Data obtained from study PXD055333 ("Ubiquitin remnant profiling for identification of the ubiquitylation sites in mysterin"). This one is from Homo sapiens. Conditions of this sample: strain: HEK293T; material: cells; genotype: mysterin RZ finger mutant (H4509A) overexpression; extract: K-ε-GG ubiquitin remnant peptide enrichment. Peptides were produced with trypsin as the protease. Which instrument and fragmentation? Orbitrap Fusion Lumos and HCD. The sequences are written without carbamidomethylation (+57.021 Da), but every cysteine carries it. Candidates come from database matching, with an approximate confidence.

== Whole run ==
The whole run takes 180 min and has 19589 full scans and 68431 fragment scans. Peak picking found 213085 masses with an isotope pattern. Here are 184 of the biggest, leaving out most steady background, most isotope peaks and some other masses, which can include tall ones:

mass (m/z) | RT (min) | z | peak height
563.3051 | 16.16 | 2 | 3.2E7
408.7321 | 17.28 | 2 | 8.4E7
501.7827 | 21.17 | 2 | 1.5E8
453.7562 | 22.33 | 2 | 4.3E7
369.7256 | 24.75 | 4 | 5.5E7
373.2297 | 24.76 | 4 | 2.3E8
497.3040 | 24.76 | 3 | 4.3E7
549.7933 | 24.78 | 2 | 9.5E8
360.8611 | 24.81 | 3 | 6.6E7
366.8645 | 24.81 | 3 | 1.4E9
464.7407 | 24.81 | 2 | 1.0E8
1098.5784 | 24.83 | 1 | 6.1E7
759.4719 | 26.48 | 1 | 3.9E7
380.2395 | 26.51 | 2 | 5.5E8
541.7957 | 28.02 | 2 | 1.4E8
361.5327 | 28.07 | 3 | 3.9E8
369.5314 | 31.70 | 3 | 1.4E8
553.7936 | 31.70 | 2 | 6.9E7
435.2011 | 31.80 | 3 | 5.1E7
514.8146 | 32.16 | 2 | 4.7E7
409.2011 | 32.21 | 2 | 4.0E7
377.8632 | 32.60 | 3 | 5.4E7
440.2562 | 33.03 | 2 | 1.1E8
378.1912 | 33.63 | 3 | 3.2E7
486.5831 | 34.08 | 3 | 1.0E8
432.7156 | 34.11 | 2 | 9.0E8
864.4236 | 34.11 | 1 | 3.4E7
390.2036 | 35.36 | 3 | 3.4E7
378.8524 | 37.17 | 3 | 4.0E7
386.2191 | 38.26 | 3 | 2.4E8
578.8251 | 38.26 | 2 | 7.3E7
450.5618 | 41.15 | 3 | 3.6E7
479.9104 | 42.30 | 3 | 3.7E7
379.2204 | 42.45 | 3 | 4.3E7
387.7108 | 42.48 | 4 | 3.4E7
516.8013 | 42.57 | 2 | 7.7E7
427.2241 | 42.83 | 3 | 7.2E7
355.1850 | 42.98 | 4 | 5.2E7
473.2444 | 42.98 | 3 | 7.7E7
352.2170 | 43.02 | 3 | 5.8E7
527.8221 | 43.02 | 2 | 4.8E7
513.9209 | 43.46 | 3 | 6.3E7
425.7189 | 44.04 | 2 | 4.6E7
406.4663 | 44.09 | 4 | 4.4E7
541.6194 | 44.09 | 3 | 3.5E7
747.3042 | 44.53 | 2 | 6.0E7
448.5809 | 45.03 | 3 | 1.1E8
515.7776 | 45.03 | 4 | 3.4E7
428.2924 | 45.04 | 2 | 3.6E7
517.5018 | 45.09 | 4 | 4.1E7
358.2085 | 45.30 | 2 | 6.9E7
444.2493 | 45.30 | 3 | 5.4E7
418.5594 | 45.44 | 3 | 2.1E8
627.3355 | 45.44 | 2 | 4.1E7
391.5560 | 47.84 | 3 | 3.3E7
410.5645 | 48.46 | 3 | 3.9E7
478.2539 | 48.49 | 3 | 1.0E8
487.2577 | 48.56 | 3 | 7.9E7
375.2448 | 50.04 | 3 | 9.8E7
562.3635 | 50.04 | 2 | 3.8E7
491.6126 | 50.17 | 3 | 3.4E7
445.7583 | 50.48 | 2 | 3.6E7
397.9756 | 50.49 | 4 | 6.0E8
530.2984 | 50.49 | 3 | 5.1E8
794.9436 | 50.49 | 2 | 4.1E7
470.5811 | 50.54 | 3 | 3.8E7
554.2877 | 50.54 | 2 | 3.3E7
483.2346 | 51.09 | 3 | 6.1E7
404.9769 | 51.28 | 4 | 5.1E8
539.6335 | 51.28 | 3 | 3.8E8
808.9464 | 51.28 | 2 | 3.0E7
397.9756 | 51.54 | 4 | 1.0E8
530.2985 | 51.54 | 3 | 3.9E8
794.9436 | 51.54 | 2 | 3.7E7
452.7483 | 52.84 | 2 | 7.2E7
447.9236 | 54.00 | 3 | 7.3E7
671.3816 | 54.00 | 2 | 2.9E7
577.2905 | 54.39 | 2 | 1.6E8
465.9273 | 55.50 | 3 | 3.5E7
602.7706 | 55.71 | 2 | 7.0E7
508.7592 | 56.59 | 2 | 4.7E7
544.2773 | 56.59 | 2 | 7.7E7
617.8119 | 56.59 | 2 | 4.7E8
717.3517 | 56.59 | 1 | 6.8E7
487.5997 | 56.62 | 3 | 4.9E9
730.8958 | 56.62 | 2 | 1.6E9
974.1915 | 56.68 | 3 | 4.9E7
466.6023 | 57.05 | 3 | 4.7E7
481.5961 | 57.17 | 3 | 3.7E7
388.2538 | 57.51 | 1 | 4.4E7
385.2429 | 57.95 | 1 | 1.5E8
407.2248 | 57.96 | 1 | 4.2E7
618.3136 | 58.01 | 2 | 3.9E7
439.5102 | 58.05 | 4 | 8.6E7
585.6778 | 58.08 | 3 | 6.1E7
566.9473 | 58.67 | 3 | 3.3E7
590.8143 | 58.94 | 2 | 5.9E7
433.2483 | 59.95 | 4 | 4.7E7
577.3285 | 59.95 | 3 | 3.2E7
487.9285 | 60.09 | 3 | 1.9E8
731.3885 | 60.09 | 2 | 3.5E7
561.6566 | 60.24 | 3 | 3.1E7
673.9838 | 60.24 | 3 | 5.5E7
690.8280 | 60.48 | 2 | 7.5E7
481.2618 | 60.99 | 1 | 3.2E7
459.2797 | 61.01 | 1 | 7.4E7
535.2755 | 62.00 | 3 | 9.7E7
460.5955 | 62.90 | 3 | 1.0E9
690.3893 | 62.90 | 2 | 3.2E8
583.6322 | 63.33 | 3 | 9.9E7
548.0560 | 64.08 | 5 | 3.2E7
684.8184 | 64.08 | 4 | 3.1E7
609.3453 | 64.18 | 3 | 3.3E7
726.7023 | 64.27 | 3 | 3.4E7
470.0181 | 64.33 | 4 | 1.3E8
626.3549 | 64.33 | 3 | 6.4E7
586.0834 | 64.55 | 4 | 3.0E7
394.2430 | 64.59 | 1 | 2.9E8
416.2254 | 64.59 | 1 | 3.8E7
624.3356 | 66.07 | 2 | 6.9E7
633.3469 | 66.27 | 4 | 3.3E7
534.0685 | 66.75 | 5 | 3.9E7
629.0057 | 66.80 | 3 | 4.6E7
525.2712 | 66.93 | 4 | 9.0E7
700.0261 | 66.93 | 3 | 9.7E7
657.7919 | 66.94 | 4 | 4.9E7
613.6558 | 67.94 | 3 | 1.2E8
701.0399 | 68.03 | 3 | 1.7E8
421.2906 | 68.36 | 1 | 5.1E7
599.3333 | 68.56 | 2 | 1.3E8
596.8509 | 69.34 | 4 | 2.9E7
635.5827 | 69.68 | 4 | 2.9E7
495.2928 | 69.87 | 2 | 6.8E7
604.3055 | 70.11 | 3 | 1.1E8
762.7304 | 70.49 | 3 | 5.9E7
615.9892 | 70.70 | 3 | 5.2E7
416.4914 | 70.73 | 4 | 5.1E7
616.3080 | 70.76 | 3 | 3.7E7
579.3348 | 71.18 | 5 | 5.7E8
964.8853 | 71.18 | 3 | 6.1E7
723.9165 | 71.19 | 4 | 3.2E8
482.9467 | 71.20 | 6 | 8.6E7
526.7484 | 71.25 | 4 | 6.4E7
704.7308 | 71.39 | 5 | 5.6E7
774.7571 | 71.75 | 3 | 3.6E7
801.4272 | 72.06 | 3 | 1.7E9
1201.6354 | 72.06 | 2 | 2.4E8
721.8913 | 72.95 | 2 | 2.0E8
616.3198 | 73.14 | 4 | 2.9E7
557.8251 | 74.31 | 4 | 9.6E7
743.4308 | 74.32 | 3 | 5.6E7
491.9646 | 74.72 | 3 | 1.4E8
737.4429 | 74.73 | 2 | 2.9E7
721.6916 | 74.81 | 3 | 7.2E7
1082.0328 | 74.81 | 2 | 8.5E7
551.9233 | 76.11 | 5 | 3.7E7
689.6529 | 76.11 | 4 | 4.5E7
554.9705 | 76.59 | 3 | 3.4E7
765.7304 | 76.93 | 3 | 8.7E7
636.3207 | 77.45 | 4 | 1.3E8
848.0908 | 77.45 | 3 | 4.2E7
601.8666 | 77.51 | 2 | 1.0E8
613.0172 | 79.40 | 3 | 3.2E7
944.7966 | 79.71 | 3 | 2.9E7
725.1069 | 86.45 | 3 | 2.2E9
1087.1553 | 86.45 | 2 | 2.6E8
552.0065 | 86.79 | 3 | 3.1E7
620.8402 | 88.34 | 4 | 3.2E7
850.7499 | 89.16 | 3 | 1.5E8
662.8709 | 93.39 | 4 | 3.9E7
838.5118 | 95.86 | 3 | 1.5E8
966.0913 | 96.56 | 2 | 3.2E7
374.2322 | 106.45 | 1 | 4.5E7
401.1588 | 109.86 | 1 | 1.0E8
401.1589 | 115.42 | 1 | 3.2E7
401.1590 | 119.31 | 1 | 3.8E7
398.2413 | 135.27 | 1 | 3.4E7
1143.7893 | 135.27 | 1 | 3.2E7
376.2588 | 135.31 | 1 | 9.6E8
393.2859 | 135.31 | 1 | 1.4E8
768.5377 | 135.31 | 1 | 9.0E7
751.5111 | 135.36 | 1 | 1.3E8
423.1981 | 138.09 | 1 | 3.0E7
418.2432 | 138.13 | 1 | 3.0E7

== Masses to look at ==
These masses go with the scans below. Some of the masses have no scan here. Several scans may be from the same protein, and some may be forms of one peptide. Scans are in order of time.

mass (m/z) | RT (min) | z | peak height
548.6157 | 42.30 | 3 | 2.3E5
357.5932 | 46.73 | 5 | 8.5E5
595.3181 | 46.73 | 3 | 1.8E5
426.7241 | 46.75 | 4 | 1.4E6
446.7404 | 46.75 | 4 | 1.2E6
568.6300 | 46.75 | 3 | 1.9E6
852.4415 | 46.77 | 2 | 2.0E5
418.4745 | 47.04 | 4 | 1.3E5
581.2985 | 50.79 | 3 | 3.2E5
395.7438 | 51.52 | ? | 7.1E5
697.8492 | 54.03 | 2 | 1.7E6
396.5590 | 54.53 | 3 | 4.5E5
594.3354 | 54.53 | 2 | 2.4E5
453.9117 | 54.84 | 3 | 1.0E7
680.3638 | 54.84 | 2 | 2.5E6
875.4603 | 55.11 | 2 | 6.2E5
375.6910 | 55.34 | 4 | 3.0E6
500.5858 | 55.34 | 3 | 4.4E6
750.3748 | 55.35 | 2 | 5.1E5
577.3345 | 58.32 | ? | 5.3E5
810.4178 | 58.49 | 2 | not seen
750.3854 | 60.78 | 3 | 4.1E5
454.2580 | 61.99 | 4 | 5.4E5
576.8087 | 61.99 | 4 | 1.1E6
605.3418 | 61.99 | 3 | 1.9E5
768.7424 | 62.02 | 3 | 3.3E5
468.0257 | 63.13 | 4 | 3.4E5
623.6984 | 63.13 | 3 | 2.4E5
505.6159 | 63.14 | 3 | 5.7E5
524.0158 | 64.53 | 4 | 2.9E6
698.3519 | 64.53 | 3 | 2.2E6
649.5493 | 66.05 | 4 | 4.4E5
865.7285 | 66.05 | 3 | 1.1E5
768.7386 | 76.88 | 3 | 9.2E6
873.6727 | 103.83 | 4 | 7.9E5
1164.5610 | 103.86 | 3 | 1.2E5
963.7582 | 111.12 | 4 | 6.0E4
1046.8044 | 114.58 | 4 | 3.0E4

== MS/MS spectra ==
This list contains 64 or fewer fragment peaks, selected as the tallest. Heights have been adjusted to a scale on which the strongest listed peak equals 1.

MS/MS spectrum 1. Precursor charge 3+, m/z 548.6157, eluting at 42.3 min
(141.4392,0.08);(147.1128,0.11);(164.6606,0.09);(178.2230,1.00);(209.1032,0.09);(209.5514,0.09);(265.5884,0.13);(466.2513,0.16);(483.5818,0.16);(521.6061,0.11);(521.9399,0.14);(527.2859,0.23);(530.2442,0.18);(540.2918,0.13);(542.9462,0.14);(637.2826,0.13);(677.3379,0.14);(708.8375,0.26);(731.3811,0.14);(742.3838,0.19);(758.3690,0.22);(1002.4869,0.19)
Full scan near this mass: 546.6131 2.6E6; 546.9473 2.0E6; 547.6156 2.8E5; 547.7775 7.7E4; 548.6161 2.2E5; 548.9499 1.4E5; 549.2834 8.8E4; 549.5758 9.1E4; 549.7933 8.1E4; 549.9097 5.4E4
Candidate peptides:
* KVDWLTEK(gg)M(ox)HAR: highly likely
Protein: Eukaryotic initiation factor 4A-I (EIF4A1, P60842) (or a close relative)
Marked peaks: y10²⁺ (708.8375), parent-CH4SO³⁺ (527.2859), y11²⁺ (758.3690), y7 (1002.4869), y4 (530.2442), y4-CH4SO (466.2513), parent-NH3³⁺ (542.9462)

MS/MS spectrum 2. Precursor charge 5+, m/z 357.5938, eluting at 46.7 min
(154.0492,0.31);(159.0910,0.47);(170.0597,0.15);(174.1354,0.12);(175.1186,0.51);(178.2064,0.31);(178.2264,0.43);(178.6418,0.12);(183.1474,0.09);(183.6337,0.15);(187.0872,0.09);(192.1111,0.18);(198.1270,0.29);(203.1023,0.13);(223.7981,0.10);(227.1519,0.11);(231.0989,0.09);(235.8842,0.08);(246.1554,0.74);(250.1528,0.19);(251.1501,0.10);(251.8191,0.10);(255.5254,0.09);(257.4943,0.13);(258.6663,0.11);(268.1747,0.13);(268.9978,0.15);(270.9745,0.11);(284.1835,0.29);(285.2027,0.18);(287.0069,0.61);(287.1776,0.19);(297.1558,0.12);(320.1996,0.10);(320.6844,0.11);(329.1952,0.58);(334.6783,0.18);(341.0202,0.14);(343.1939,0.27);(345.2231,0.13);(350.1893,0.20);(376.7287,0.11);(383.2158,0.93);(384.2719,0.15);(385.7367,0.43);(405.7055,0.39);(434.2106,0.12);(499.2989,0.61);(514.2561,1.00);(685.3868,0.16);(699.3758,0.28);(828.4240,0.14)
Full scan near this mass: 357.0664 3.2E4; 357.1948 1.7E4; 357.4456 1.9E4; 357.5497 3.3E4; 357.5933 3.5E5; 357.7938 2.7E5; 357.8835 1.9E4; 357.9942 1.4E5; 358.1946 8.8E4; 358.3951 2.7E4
Candidate peptides:
* RKVDWLTEK(gg)MHAR: almost certain
Protein: Eukaryotic initiation factor 4A-I (EIF4A1, P60842) (or a close relative)
Marked peaks: y4 (514.2561), y3 (383.2158), y2 (246.1554), b4 (499.2989), y1 (175.1186), imm(W) (159.0910), b5²⁺ (343.1939), b4²⁺ (250.1528), b2 (285.2027), b5-NH3²⁺ (334.6783), y3²⁺ (192.1111), b3-H2O²⁺ (183.6337), b3 (384.2719), b2-NH3 (268.1747), TE-CO internal (203.1023), TE internal (231.0989)

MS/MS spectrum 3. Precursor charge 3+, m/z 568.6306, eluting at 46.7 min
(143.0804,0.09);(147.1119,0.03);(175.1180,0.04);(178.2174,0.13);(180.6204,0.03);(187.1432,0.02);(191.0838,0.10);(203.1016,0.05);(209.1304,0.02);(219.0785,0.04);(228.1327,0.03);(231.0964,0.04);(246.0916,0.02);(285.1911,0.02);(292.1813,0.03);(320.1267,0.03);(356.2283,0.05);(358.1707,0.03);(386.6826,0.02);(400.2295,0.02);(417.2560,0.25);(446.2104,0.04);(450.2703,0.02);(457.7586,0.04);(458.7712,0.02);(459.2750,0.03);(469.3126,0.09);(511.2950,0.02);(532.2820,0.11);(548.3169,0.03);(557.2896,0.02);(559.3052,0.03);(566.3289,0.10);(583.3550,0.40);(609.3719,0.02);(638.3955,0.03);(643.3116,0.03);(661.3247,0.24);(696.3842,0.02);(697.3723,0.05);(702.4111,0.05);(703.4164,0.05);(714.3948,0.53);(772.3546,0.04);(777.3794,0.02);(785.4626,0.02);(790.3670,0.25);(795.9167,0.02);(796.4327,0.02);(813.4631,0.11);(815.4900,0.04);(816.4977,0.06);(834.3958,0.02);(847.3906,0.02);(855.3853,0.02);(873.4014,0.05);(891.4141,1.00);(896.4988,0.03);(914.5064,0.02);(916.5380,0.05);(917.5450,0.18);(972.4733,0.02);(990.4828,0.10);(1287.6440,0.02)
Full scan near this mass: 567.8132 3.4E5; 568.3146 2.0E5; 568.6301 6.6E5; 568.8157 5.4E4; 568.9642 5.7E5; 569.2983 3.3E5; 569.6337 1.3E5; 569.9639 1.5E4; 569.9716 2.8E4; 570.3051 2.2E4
Candidate peptides:
* KGVAINMVTEEDK(gg)R: almost certain
Protein: Eukaryotic initiation factor 4A-I (EIF4A1, P60842)
Marked peaks: y6 (891.4141), b7 (714.3948), b6 (583.3550), y2 (417.2560), y5 (790.3670), y4 (661.3247), b8 (813.4631), y3 (532.2820), b6-NH3 (566.3289), y7 (990.4828), b5 (469.3126), b4 (356.2283), y6-H2O (873.4014), TE-CO internal (203.1016), b7-NH3 (697.3723), TE internal (231.0964), b9²⁺ (457.7586), y6²⁺ (446.2104), y5-H2O (772.3546), y1 (175.1180), IN internal (228.1327), DK(gg) internal (358.1707), b9-H2O (896.4988), y4-H2O (643.3116), b6²⁺ (292.1813), b8-NH3 (796.4327), b9 (914.5064), y2²⁺ (209.1304), y5-H2O²⁺ (386.6826), y7-H2O (972.4733), b7-H2O (696.3842), b3 (285.1911), NM internal (246.0916), y2-NH3 (400.2295), a8 (785.4626)

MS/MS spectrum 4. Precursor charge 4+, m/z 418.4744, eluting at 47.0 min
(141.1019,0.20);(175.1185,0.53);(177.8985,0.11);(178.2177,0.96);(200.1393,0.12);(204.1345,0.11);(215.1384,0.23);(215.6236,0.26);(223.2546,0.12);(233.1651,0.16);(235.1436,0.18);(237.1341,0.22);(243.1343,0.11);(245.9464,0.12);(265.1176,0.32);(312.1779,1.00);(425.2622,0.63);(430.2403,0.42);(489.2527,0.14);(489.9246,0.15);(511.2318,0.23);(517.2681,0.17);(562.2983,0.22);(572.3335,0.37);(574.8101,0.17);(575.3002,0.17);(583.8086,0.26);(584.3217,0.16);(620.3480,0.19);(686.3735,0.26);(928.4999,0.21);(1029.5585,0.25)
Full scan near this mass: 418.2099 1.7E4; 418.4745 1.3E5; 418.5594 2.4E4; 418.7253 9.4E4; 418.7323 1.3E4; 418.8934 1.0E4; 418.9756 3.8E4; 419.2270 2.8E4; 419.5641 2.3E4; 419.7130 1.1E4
Candidate peptides:
* IEYVHTK(gg)NFIHR: more likely than not
* IEYVHTK(gg)NFLHR: less likely
Protein: Casein kinase I isoform alpha (CSNK1A1, P48729) (or a close relative)
Marked peaks (best match): y2 (312.1779), y3 (425.2622), y1 (175.1185), y4 (572.3335), y8²⁺ (583.8086), y5 (686.3735), y7 (1029.5585), a2 (215.1384), VH internal (237.1341), y8-H2O²⁺ (574.8101), y8-NH3²⁺ (575.3002), b2 (243.1343)

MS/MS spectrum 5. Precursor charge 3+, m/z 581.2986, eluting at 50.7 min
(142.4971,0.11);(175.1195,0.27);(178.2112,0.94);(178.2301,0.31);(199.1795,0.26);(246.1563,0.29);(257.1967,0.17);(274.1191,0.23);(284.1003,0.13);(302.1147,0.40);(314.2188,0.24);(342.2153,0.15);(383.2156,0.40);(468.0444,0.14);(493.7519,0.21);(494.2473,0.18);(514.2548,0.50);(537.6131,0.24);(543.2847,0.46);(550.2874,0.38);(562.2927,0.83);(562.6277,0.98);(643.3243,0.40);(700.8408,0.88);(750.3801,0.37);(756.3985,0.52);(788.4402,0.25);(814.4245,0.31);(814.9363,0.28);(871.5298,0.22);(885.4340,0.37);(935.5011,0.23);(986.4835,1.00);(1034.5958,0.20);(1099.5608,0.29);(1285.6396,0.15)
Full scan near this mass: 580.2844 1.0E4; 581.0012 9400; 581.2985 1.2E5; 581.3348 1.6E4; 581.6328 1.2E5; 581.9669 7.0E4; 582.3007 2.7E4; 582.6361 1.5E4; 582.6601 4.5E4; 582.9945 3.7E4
Compared with scan 2, this peptide measures about 42.06 Da lighter. Shared peaks include scan 2's y1, y2, y3 and y4. Shifted by that mass: that scan's b3 to 342.2153 (b2 here).
Candidate peptides:
* K(gg)VDWLTEK(gg)MHAR: highly likely
Protein: Eukaryotic initiation factor 4A-I (EIF4A1, P60842) (or a close relative)
Marked peaks: b7 (986.4835), y10²⁺ (700.8408), b5 (756.3985), y4 (514.2548), y3 (383.2156), b4 (643.3243), DW internal (302.1147), y8²⁺ (550.2874), y6 (885.4340), y11²⁺ (750.3801), y2 (246.1563), y8 (1099.5608), y1 (175.1195), a2 (314.2188), DW-CO internal (274.1191), b7²⁺ (493.7519), y9 (1285.6396), b2 (342.2153)

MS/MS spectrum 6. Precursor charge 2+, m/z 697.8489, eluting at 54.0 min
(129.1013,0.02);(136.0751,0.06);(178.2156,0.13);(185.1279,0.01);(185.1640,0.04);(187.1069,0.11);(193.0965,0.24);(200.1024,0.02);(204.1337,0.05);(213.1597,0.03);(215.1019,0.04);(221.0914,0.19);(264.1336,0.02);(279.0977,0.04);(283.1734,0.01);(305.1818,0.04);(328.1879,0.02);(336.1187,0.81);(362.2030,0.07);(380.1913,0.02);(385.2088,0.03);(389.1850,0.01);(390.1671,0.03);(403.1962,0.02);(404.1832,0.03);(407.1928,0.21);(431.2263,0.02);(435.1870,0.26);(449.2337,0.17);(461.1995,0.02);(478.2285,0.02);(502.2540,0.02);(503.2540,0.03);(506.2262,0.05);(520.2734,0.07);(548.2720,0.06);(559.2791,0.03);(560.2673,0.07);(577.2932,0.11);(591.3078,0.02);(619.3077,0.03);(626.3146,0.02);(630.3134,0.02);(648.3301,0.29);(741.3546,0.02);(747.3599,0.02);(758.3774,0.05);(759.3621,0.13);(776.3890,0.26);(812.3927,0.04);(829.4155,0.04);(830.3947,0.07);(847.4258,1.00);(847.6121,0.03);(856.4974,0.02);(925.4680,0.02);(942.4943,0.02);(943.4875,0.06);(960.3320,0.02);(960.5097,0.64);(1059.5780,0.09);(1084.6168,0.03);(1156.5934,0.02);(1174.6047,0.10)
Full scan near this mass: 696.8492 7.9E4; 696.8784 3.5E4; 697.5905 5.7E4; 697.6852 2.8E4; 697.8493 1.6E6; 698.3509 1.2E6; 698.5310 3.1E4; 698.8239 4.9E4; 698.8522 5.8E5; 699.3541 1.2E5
Candidate peptides:
* GYDVIAQAQSGTGK: almost certain
Protein: Eukaryotic initiation factor 4A-I (EIF4A1, P60842) (or a close relative)
Marked peaks: y9 (847.4258), b3 (336.1187), y10 (960.5097), y7 (648.3301), y8 (776.3890), b4 (435.1870), a2 (193.0965), a4 (407.1928), b2 (221.0914), y5 (449.2337), y8-NH3 (759.3621), y2-NH3 (187.1069), y6 (577.2932), y12 (1174.6047), y11 (1059.5780), y6-NH3 (560.2673), y4 (362.2030), a5 (520.2734), y9-NH3 (830.3947), b5 (548.2720), y10-NH3 (943.4875), imm(Y) (136.0751), y2 (204.1337), y8-H2O (758.3774), VI-CO internal (185.1640), y9-H2O (829.4155), y3 (305.1818), DV internal (215.1019), YD internal (279.0977), b6 (619.3077), VI internal (213.1597), y6-H2O (559.2791), y10-H2O (942.4943), y7-H2O (630.3134), y12-H2O (1156.5934), DVI internal (328.1879), AQ internal (200.1024), y1-H2O (129.1013), y5-H2O (431.2263), b7 (747.3599), IA internal (185.1279)

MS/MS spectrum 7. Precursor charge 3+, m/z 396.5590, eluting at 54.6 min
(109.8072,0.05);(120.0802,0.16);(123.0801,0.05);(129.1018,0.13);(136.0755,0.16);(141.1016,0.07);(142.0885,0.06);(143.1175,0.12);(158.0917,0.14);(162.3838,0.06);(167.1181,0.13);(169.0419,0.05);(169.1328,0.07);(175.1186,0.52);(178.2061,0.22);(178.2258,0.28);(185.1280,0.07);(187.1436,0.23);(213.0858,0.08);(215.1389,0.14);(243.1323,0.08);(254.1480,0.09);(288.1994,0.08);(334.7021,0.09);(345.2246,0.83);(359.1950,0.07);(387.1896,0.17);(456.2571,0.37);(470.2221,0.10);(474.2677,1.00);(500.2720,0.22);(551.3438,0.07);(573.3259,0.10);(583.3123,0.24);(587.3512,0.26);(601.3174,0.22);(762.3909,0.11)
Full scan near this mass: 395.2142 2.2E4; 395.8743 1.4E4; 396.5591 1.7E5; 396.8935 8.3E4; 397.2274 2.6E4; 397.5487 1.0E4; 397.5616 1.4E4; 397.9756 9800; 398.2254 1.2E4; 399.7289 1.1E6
Candidate peptides:
* KEELTLEGIR: almost certain
Protein: Eukaryotic initiation factor 4A-I (EIF4A1, P60842)
Marked peaks: y4 (474.2677), y3 (345.2246), y1 (175.1186), y4-H2O (456.2571), y5 (587.3512), b5-H2O (583.3123), LT-CO internal (187.1436), b5 (601.3174), b4 (500.2720), b3 (387.1896), y1-NH3 (158.0917), LT internal (215.1389), a5 (573.3259), EL internal (243.1323), y2 (288.1994), a3 (359.1950)

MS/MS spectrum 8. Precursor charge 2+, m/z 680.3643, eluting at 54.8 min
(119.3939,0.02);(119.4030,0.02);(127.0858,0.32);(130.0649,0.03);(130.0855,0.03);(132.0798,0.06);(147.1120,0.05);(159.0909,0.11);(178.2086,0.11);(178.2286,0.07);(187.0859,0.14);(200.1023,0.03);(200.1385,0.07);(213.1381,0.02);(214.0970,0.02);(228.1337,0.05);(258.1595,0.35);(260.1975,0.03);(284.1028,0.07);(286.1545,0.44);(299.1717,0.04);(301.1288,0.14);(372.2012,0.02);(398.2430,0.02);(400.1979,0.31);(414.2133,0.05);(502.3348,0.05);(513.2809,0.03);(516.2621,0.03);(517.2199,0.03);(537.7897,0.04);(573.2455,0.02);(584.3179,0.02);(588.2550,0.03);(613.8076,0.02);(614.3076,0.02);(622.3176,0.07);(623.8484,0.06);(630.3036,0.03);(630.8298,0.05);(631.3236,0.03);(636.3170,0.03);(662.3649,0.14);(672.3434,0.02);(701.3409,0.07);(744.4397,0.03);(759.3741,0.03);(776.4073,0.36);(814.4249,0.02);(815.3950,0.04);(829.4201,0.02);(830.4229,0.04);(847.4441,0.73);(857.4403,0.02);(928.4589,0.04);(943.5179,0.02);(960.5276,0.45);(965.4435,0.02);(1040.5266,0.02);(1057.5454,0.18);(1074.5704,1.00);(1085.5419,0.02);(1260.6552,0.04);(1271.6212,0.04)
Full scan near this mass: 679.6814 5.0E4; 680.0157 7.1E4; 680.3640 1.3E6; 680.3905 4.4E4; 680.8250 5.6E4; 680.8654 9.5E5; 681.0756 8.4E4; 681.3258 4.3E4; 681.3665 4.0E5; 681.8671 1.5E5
Candidate peptides:
* VWNLANCK(gg)LK: almost certain
Protein: Small ribosomal subunit protein RACK1 (RACK1, P63244)
Marked peaks: y8 (1074.5704), y6 (847.4441), y7 (960.5276), b2 (286.1545), y5 (776.4073), a2 (258.1595), b3 (400.1979), y8-NH3 (1057.5454), WN internal (301.1288), y4 (662.3649), imm(W) (159.0909), y9-NH3²⁺ (622.3176), NL-CO internal (200.1385), y3 (502.3348), NL internal (228.1337), y1 (147.1120), WNL internal (414.2133), y9²⁺ (630.8298), y8²⁺ (537.7897), y6-NH3 (830.4229), NLA internal (299.1717), y9 (1260.6552), NCK(gg)L internal (630.3036), NCK(gg) internal (517.2199), CK(gg)L internal (516.2621), y2 (260.1975), b4 (513.2809), y5-NH3 (759.3741), y1-NH3 (130.0855), ANCK(gg) internal (588.2550), b5 (584.3179), a3 (372.2012)

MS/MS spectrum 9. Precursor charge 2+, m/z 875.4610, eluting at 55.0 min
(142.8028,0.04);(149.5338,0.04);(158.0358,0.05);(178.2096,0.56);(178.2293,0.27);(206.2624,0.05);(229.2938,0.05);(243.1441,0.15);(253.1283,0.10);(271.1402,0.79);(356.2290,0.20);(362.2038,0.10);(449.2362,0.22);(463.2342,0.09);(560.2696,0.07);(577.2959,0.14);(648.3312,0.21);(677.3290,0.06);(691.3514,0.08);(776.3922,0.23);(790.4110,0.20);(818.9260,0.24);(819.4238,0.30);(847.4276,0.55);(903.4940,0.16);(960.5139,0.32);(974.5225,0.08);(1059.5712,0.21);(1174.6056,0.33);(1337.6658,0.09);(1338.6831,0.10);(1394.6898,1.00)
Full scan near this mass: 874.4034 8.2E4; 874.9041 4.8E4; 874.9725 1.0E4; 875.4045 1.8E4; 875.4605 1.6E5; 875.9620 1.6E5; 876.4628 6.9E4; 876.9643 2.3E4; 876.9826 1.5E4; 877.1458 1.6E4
Compared with scan 6, this peptide measures about 355.22 Da heavier. Recurring here: scan 6's y5, y6, y7, y8, y9, y10, y11 and y12. Shifted by that mass: that scan's b4 to 790.4110 (b6 here), b5 to 903.4940 (b7 here), b6 to 974.5225 (b8 here).
Candidate peptides:
* IK(gg)GYDVIAQAQSGTGK: almost certain
Protein: Eukaryotic initiation factor 4A-I (EIF4A1, P60842) (or a close relative)
Marked peaks: y14 (1394.6898), AQA internal (271.1402), y9 (847.4276), y12 (1174.6056), y10 (960.5139), y15²⁺ iso1 (819.4238), y15²⁺ (818.9260), y8 (776.3922), y5 (449.2362), y7 (648.3312), y11 (1059.5712), b6 (790.4110), b2 (356.2290), b7 (903.4940), y6 (577.2959), y4 (362.2038), y13 (1337.6658), b8 (974.5225), y6-NH3 (560.2696)

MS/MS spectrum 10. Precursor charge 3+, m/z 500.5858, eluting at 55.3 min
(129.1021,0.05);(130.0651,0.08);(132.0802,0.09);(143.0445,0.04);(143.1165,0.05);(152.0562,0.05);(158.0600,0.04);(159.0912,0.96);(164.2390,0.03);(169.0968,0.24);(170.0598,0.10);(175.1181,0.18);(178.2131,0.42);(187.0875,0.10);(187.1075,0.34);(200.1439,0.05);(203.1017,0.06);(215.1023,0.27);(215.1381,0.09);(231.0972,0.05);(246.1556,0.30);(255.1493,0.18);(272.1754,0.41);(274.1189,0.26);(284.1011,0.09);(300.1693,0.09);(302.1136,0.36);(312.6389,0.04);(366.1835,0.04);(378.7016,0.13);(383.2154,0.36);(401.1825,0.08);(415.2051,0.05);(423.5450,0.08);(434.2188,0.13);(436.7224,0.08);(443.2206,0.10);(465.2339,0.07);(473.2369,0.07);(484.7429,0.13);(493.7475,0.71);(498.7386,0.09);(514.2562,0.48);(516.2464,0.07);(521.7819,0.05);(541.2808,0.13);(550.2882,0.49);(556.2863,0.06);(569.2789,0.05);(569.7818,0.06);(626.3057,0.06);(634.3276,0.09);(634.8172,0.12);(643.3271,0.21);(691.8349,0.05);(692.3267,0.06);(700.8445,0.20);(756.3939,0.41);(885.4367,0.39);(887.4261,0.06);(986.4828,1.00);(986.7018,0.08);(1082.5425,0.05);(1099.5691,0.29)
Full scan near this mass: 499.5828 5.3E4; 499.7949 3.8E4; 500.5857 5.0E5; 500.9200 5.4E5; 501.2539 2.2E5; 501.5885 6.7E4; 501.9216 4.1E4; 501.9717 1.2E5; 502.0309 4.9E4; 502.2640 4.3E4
Relative to scan 5, this peptide measures about 242.14 Da lighter. Shared peaks include that scan's y1, y2, y3, y6, y8, y8²⁺ and y10²⁺. Moved by the same mass: scan 5's b4 to 401.1825 (b3 here).
Candidate peptides:
* VDWLTEK(gg)MHAR: almost certain
Protein: Eukaryotic initiation factor 4A-I (EIF4A1, P60842) (or a close relative)
Marked peaks: b7 (986.4828), imm(W) (159.0912), b7²⁺ (493.7475), y8²⁺ (550.2882), y5 (756.3939), WL-CO internal (272.1754), y6 (885.4367), y3 (383.2154), DW internal (302.1136), a2 (187.1075), y2 (246.1556), y8 (1099.5691), b2 (215.1023), DW-CO internal (274.1189), y9²⁺ (643.3271), y10²⁺ (700.8445), y1 (175.1181), y8-H2O²⁺ (541.2808), y6-H2O²⁺ (434.2188), b7-H2O²⁺ (484.7429), y5²⁺ (378.7016), y9-NH3²⁺ (634.8172), y6²⁺ (443.2206), y9-H2O²⁺ (634.3276), WL internal (300.1693), LT internal (215.1381), b3 (401.1825), DWLT internal (516.2464), TEK(gg) internal (473.2369), y10-NH3²⁺ (692.3267), TE-CO internal (203.1017), TE internal (231.0972), y10-H2O²⁺ (691.8349), y8-NH3 (1082.5425), y3-NH3 (366.1835)

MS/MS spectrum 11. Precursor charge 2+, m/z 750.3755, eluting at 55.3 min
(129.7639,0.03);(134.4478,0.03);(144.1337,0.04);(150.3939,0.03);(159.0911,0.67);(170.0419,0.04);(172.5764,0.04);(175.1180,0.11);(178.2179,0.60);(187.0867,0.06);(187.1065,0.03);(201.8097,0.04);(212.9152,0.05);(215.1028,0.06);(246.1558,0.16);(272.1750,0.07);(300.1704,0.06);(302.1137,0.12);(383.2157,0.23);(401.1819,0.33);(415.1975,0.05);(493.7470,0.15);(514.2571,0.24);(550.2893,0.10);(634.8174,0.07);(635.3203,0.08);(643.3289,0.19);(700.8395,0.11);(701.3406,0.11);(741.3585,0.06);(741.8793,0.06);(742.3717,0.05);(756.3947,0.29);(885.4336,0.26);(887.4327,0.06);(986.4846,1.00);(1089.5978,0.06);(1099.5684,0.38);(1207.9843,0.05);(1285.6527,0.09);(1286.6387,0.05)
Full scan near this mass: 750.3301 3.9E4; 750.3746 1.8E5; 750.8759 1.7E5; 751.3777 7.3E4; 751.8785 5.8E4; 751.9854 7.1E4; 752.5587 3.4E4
Same neutral mass as scan 10, at another charge and at about the same time. Recurring here: scan 10's y2, y3, y5, y6, y8, y8²⁺, y9²⁺ and y10²⁺.
Candidate peptides:
* VDWLTEK(gg)MHAR: almost certain
Protein: Eukaryotic initiation factor 4A-I (EIF4A1, P60842) (or a close relative)
Marked peaks: b7 (986.4846), imm(W) (159.0911), y8 (1099.5684), b3 (401.1819), y5 (756.3947), y6 (885.4336), b4 (514.2571), y3 (383.2157), y9²⁺ (643.3289), y2 (246.1558), b7²⁺ (493.7470), DW internal (302.1137), y10²⁺ iso1 (701.3406), y1 (175.1180), y10²⁺ (700.8395), y8²⁺ (550.2893), y9 (1285.6527), y9-NH3²⁺ iso1 (635.3203), WL-CO internal (272.1750), y9-NH3²⁺ (634.8174), parent-H2O²⁺ (741.3585), b2 (215.1028), WL internal (300.1704), DWL internal (415.1975), a2 (187.1065)

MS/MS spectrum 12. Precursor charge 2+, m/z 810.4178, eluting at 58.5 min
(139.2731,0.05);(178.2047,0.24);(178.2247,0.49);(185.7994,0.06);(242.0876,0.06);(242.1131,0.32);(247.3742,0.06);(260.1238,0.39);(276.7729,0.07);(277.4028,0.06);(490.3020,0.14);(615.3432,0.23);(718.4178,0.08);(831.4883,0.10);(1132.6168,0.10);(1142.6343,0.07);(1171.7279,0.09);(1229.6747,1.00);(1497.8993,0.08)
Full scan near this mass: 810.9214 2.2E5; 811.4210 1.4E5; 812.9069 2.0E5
Candidate peptides:
* SATMPSDVLEVTK(gg)K: highly likely
Protein: Eukaryotic initiation factor 4A-I (EIF4A1, P60842)
Marked peaks: y10 (1229.6747), b3 (260.1238), b3-H2O (242.1131), y10²⁺ (615.3432), y3 (490.3020), y6 (831.4883), y9 (1132.6168), y5 (718.4178)

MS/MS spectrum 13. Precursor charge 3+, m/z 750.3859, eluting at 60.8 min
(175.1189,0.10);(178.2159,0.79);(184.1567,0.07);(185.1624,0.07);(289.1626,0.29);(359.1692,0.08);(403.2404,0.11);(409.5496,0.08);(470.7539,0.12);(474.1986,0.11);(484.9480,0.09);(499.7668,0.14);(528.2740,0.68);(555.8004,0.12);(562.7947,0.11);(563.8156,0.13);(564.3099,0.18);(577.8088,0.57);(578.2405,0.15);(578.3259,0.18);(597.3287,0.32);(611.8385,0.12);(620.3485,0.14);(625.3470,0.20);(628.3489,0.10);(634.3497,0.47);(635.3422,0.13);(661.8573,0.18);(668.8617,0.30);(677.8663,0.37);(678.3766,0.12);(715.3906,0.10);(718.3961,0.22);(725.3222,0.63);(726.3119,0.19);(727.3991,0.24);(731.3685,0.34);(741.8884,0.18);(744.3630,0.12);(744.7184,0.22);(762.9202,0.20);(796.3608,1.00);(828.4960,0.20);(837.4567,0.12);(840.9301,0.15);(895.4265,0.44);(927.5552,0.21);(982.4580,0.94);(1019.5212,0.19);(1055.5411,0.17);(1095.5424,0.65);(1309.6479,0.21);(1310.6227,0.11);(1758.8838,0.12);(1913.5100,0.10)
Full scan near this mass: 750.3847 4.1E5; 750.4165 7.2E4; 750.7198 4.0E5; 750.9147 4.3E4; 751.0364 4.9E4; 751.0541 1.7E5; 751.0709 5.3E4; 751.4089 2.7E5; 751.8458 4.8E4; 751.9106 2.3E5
Candidate peptides:
* RFVGHTK(gg)DVLSVAFSSDNR: almost certain
Protein: Small ribosomal subunit protein RACK1 (RACK1, P63244)
Marked peaks: y7 (796.3608), y9 (982.4580), b8²⁺ (528.2740), y10 (1095.5424), y6 (725.3222), b9²⁺ (577.8088), b10²⁺ (634.3497), y8 (895.4265), b11²⁺ (677.8663), b5 (597.3287), b11-H2O²⁺ (668.8617), y2 (289.1626), b12²⁺ (727.3991), parent-NH3³⁺ (744.7184), b12-H2O²⁺ (718.3961), y12 (1309.6479), b10-H2O²⁺ (625.3470), b13²⁺ (762.9202), b8 (1055.5411), b7²⁺ (470.7539), b3 (403.2404), y4-NH3 (474.1986), y1 (175.1189)

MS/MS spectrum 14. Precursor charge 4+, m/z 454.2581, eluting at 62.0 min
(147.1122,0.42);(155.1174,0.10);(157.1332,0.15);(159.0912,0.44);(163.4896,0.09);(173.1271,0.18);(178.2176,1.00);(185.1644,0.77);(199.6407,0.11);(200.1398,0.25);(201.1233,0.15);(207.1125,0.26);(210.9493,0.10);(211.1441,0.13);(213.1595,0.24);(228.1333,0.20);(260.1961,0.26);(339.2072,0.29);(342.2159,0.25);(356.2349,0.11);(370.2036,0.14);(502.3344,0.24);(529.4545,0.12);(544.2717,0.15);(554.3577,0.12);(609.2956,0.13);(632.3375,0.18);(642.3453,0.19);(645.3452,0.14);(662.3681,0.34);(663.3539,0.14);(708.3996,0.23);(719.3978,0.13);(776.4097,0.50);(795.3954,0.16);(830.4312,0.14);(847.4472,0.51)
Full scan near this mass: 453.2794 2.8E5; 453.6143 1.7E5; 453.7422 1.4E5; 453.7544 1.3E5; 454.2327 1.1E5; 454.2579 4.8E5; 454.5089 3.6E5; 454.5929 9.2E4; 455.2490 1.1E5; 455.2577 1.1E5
Relative to scan 8, this peptide measures about 454.29 Da heavier. Shared peaks include that scan's y1, y2, y3, y4, y5 and y6.
Candidate peptides:
* LVK(gg)VWNLANCK(gg)LK: highly likely
Protein: Small ribosomal subunit protein RACK1 (RACK1, P63244)
Marked peaks: a2 (185.1644), y6 (847.4472), y5 (776.4097), imm(W) (159.0912), y1 (147.1122), y4 (662.3681), y2 (260.1961), NL-CO internal (200.1398), VK(gg) internal (342.2159), b2 (213.1595), y3 (502.3344), NL internal (228.1333), y4-NH3 (645.3452), y6-NH3 (830.4312), b4 (554.3577)

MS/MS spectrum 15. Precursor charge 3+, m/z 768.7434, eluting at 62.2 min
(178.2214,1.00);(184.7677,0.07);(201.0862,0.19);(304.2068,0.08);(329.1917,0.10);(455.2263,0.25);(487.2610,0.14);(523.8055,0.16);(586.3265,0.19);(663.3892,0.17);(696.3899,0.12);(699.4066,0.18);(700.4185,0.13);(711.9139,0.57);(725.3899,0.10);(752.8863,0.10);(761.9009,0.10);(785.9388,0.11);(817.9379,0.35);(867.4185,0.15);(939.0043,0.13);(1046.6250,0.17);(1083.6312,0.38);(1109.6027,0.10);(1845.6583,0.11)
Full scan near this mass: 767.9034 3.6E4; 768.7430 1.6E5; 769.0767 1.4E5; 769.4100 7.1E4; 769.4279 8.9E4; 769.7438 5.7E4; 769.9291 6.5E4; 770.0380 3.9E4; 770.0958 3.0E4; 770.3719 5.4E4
Candidate peptides:
* AEVQK(gg)LQM(ox)EAPHIIVGTPGR: highly likely
Protein: Eukaryotic initiation factor 4A-I (EIF4A1, P60842)
Marked peaks: y15²⁺ (817.9379), y6 (586.3265), b2 (201.0862), y7 (699.4066), y10 (1046.6250), y10²⁺ (523.8055), y5 (487.2610), y16²⁺ (939.0043), y15-CH4SO²⁺ (785.9388), y3 (329.1917), y14-NH3²⁺ (752.8863)

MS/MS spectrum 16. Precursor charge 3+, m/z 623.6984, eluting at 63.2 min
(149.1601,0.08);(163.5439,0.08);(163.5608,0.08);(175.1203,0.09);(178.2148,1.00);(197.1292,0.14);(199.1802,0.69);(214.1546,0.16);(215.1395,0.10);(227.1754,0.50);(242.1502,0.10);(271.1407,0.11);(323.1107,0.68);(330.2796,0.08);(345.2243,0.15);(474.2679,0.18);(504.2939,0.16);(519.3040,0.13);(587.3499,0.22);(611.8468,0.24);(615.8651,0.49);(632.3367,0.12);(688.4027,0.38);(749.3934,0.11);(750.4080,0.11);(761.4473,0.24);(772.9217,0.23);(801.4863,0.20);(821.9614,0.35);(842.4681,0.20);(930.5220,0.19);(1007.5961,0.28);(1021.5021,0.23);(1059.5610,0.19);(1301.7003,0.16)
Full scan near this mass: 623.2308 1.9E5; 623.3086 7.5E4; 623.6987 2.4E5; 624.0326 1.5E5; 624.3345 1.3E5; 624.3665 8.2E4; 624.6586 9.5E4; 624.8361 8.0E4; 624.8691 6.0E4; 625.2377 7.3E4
Against scan 7, the neutral mass is about 681.42 Da heavier. Recurring here: that scan's y1, y3, y4 and y5.
Candidate peptides:
* ILVK(gg)K(gg)EELTLEGIR: highly likely
Protein: Eukaryotic initiation factor 4A-I (EIF4A1, P60842)
Marked peaks: a2 (199.1802), b2 (227.1754), y6 (688.4027), y12²⁺ (821.9614), y5 (587.3499), y7 (801.4863), y8 (930.5220), y9 (1059.5610), y4 (474.2679), y10 (1301.7003), y3 (345.2243), y1 (175.1203)

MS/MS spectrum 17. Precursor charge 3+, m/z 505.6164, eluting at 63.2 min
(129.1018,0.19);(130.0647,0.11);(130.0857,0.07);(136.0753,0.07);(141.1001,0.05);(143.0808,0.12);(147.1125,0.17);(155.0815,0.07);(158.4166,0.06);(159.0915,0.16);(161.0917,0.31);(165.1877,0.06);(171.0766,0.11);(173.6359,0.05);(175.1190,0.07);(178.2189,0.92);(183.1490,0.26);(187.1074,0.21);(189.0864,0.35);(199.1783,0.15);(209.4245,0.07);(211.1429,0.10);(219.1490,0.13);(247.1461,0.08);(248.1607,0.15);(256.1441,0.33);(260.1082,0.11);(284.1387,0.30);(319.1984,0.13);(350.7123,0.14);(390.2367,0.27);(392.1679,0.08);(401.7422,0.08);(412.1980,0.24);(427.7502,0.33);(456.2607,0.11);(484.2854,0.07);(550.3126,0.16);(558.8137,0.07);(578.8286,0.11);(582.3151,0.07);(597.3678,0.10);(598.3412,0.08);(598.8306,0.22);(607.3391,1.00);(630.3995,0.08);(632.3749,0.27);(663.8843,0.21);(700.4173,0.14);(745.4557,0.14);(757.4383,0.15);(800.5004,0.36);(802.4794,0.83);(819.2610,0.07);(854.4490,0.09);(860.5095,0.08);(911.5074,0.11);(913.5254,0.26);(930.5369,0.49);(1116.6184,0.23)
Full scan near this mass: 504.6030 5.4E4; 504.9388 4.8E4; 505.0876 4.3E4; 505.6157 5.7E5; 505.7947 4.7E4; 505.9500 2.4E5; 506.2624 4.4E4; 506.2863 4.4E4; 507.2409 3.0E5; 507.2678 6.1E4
Candidate peptides:
* TSLPWQGLK(gg)AATK: almost certain
Protein: Casein kinase I isoform alpha (CSNK1A1, P48729)
Marked peaks: y10²⁺ (607.3391), y7 (802.4794), y8 (930.5369), b2 (189.0864), PW-CO internal (256.1441), a2 (161.0917), PW internal (284.1387), y4 (390.2367), y5 (632.3749), LP-CO internal (183.1490), PWQ internal (412.1980), y9 (1116.6184), b10²⁺ (598.8306), y11²⁺ (663.8843), y4-NH3²⁺ (187.1074), y1-H2O (129.1018), y1 (147.1125), imm(W) (159.0915), y2 (248.1607), y6 (745.4557), y3 (319.1984), AA internal (143.0808), b2-H2O (171.0766), LP internal (211.1429), y10-H2O²⁺ (598.3412), y7²⁺ (401.7422), GLK(gg)A internal (484.2854), y9²⁺ (558.8137), y1-NH3 (130.0857)

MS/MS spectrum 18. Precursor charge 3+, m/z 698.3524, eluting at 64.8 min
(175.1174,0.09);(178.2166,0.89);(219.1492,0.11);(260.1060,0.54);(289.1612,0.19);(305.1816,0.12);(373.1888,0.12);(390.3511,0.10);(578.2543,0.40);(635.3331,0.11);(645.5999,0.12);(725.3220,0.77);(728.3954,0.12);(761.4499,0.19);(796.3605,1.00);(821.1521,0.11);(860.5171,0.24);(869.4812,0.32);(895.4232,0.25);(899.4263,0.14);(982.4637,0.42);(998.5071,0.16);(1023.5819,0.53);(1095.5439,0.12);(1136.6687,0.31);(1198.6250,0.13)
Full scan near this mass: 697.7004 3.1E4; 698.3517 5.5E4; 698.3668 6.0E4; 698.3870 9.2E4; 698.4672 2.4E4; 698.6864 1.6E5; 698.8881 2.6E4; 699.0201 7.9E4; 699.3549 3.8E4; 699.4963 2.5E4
Compared with scan 13, the neutral mass is about 156.10 Da lighter. Shared peaks include scan 13's y1, y2, y6, y7, y8, y9 and y10. Moved by the same mass: that scan's b8 to 899.4263 (b7 here).
Candidate peptides:
* FVGHTK(gg)DVLSVAFSSDNR: almost certain
Protein: Small ribosomal subunit protein RACK1 (RACK1, P63244)
Marked peaks: y7 (796.3605), y6 (725.3220), y9 (982.4637), y5 (578.2543), y8 (895.4232), y2 (289.1612), b8 (998.5071), b7 (899.4263), b10 (1198.6250), y10 (1095.5439), a2 (219.1492), y1 (175.1174)

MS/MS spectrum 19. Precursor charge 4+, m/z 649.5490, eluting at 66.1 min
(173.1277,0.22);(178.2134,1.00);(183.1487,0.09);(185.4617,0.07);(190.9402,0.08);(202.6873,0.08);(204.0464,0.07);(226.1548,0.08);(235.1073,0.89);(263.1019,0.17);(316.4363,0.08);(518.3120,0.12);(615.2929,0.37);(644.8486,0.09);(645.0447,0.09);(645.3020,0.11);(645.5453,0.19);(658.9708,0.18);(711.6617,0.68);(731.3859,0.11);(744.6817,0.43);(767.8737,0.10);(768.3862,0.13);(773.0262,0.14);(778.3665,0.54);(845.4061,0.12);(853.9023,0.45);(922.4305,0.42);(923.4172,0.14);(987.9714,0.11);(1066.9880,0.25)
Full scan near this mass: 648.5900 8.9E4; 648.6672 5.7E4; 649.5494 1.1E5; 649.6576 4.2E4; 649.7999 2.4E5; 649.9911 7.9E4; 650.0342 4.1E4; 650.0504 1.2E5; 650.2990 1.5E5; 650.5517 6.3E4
Candidate peptides:
* DFTVSAMHGDMDQK(gg)ERDVIMR: highly likely
Protein: Eukaryotic initiation factor 4A-I (EIF4A1, P60842)
Marked peaks: a2 (235.1073), y17³⁺ (711.6617), y19³⁺ (778.3665), y13²⁺ (853.9023), y18³⁺ (744.6817), y14²⁺ (922.4305), y14³⁺ (615.2929), y17²⁺ (1066.9880), y15³⁺ (658.9708), b2 (263.1019), y4 (518.3120), y11²⁺ (767.8737), y9²⁺ (644.8486), parent-H2O⁴⁺ (645.0447)

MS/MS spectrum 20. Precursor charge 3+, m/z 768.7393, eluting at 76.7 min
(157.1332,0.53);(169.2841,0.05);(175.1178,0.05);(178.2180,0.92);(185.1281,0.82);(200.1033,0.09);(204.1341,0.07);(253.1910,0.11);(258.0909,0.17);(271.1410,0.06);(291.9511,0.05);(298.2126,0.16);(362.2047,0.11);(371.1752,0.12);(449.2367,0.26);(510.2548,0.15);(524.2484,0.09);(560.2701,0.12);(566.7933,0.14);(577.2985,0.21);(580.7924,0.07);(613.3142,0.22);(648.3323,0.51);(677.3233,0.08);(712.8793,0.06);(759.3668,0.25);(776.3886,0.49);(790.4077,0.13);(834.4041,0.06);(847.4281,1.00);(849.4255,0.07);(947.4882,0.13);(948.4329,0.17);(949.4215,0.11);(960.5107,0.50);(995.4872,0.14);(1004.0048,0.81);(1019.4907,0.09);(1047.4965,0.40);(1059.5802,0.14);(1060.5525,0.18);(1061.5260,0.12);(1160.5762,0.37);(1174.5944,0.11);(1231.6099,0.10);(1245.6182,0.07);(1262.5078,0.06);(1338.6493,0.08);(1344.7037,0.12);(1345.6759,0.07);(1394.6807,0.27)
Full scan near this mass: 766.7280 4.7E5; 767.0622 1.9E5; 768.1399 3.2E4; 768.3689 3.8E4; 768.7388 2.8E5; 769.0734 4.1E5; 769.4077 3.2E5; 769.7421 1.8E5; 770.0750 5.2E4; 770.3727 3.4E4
Candidate peptides:
* AILPCIK(gg)GYDVIAQAQSGTGK: about even
* AIIPCIK(gg)GYDVIAQAQSGTGK: about even
Protein: Eukaryotic initiation factor 4A-I (EIF4A1, P60842) (or a close relative)
Marked peaks (best match): y9 (847.4281), b2 (185.1281), y18²⁺ (1004.0048), a2 (157.1332), y7 (648.3323), y10 (960.5107), y8 (776.3886), y14 (1394.6807), y5 (449.2367), y8-NH3 (759.3668), PCIK(gg) internal (613.3142), y6 (577.2985), y19²⁺ (1060.5525), PC internal (258.0909), b3 (298.2126), y11 (1059.5802), y18-NH3²⁺ (995.4872), y6-NH3 (560.2701), b11 (1344.7037), LPC internal (371.1752), y12 (1174.5944), y4 (362.2047), AQ internal (200.1033), b10 (1245.6182), y2 (204.1341), AQA internal (271.1410)

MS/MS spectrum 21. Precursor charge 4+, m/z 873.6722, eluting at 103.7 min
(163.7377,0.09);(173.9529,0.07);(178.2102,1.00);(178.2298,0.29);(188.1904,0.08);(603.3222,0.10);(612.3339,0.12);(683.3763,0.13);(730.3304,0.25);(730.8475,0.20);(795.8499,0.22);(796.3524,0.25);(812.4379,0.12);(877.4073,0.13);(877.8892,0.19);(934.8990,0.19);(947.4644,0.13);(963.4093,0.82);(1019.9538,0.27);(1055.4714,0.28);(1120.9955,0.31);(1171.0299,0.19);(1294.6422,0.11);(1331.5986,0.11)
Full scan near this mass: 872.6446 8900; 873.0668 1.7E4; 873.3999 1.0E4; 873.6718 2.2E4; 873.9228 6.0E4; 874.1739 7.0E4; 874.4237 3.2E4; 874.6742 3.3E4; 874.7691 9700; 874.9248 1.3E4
Candidate peptides:
* ELAQQIQK(gg)VVMALGDYMGASCHACIGGTNVR: highly likely
Protein: Eukaryotic initiation factor 4A-I (EIF4A1, P60842)
Marked peaks: y18²⁺ (963.4093), y21²⁺ (1120.9955), y20²⁺ (1055.4714), y19²⁺ (1019.9538), y14²⁺ (730.3304), y15²⁺ iso1 (796.3524), y15²⁺ (795.8499), y17²⁺ (934.8990), b6 (683.3763), y9 (947.4644), b14²⁺ (812.4379), y12 (1331.5986), y6 (603.3222)

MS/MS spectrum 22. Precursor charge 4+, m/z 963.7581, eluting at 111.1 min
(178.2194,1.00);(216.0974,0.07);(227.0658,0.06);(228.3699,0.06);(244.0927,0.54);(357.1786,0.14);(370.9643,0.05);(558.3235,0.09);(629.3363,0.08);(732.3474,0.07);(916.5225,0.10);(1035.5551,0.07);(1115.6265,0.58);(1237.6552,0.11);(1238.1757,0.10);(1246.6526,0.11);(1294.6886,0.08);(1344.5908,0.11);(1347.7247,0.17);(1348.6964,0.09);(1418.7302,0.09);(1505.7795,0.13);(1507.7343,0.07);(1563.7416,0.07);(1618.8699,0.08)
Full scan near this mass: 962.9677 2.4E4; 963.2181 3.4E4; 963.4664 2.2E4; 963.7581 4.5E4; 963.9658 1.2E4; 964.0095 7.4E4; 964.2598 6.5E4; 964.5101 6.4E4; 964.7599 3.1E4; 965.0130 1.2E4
Candidate peptides:
* DQIYDIFQK(gg)LNSNTQVVLLSATMPSDVLEVTKK: highly likely
Protein: Eukaryotic initiation factor 4A-I (EIF4A1, P60842)
Marked peaks: y10 (1115.6265), b2 (244.0927), y12 (1347.7247), b3 (357.1786), y14 (1505.7795), y11 (1246.6526), y23²⁺ (1237.6552), y13 (1418.7302), y10²⁺ (558.3235), y15 (1618.8699), b22-H2O²⁺ (1294.6886), y27³⁺ (1035.5551), a2 (216.0974), b2-NH3 (227.0658)

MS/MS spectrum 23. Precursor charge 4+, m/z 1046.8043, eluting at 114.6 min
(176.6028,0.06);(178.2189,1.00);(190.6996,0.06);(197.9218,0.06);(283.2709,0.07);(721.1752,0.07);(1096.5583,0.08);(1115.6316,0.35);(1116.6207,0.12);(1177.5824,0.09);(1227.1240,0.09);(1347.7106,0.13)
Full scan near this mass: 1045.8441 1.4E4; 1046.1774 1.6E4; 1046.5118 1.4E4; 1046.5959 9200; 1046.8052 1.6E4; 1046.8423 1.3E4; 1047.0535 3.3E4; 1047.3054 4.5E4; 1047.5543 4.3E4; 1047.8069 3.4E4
Candidate peptides:
* GFK(gg)DQIYDIFQKLNSNTQVVLLSATMPSDVLEVTKK: less likely
* GFKDQIYDIFQK(gg)LNSNTQVVLLSATMPSDVLEVTKK: less likely
Protein: Eukaryotic initiation factor 4A-I (EIF4A1, P60842), if the peptide is right
Marked peaks (best match): y10 (1115.6316), y12 (1347.7106), b20²⁺ (1227.1240), b19²⁺ (1177.5824)

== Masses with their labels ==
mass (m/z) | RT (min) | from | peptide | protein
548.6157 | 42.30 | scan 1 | KVDWLTEK(gg)M(ox)HAR | EIF4A1 (or a close relative)
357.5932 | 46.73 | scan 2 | RKVDWLTEK(gg)MHAR | EIF4A1 (or a close relative)
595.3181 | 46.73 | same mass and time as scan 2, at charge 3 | RKVDWLTEK(gg)MHAR | EIF4A1 (or a close relative)
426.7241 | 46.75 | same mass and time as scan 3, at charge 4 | KGVAINMVTEEDK(gg)R | EIF4A1
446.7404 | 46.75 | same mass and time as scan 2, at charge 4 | RKVDWLTEK(gg)MHAR | EIF4A1 (or a close relative)
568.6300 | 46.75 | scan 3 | KGVAINMVTEEDK(gg)R | EIF4A1
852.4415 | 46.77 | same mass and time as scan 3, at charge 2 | KGVAINMVTEEDK(gg)R | EIF4A1
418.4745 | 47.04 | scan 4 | IEYVHTK(gg)NFIHR (I or L uncertain) | CSNK1A1 (or a close relative)
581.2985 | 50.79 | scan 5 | K(gg)VDWLTEK(gg)MHAR | EIF4A1 (or a close relative)
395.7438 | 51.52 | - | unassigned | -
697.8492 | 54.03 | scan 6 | GYDVIAQAQSGTGK | EIF4A1 (or a close relative)
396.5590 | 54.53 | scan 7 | KEELTLEGIR | EIF4A1
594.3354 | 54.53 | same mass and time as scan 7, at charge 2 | KEELTLEGIR | EIF4A1
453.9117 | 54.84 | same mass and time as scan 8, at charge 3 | VWNLANCK(gg)LK | RACK1
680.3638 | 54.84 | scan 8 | VWNLANCK(gg)LK | RACK1
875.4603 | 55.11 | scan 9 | IK(gg)GYDVIAQAQSGTGK | EIF4A1 (or a close relative)
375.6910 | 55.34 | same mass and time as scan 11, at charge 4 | VDWLTEK(gg)MHAR | EIF4A1 (or a close relative)
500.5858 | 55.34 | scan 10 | VDWLTEK(gg)MHAR | EIF4A1 (or a close relative)
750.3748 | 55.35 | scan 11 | VDWLTEK(gg)MHAR | EIF4A1 (or a close relative)
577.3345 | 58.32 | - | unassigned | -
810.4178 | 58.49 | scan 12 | SATMPSDVLEVTK(gg)K | EIF4A1
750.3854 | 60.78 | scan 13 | RFVGHTK(gg)DVLSVAFSSDNR | RACK1
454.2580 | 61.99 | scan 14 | LVK(gg)VWNLANCK(gg)LK | RACK1
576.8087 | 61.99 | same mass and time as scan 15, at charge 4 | AEVQK(gg)LQM(ox)EAPHIIVGTPGR | EIF4A1
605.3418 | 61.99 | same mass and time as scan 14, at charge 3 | LVK(gg)VWNLANCK(gg)LK | RACK1
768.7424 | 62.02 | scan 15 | AEVQK(gg)LQM(ox)EAPHIIVGTPGR | EIF4A1
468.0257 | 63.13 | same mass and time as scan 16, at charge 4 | ILVK(gg)K(gg)EELTLEGIR | EIF4A1
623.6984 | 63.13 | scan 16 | ILVK(gg)K(gg)EELTLEGIR | EIF4A1
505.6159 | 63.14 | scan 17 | TSLPWQGLK(gg)AATK | CSNK1A1
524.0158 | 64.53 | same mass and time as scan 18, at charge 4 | FVGHTK(gg)DVLSVAFSSDNR | RACK1
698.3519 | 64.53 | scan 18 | FVGHTK(gg)DVLSVAFSSDNR | RACK1
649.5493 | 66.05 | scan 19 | DFTVSAMHGDMDQK(gg)ERDVIMR | EIF4A1
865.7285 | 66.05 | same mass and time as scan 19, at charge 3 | DFTVSAMHGDMDQK(gg)ERDVIMR | EIF4A1
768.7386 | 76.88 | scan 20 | AILPCIK(gg)GYDVIAQAQSGTGK (I or L uncertain) | EIF4A1 (or a close relative)
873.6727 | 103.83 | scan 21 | ELAQQIQK(gg)VVMALGDYMGASCHACIGGTNVR | EIF4A1
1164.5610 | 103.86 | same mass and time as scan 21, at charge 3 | ELAQQIQK(gg)VVMALGDYMGASCHACIGGTNVR | EIF4A1
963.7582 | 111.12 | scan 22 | DQIYDIFQK(gg)LNSNTQVVLLSATMPSDVLEVTKK | EIF4A1
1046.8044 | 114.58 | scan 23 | GFK(gg)DQIYDIFQKLNSNTQVVLLSATMPSDVLEVTKK (only a guess) | EIF4A1, if the peptide is right

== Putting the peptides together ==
- Scans 1, 2, 3, 5, 6, 7, 9, 10, 11, 12, 15, 16, 19, 20, 21 and 22: 14 peptides of Eukaryotic initiation factor 4A-I (EIF4A1, P60842). These scans cover residues 62-82, 111-161, 194-226, 234-247, 283-316 and 369-382 of its 406 residues. 6 of the peptides could also come from a close relative. Scan 23 may belong here too.
- Scans 4 and 17: 2 peptides of Casein kinase I isoform alpha (CSNK1A1, P48729). These scans cover residues 124-135 and 217-229 of its 337 residues. 1 of the peptides could also come from a close relative.
- Scans 8, 13, 14 and 18: 4 peptides of Small ribosomal subunit protein RACK1 (RACK1, P63244). These scans cover residues 100-118 and 173-185 of its 317 residues.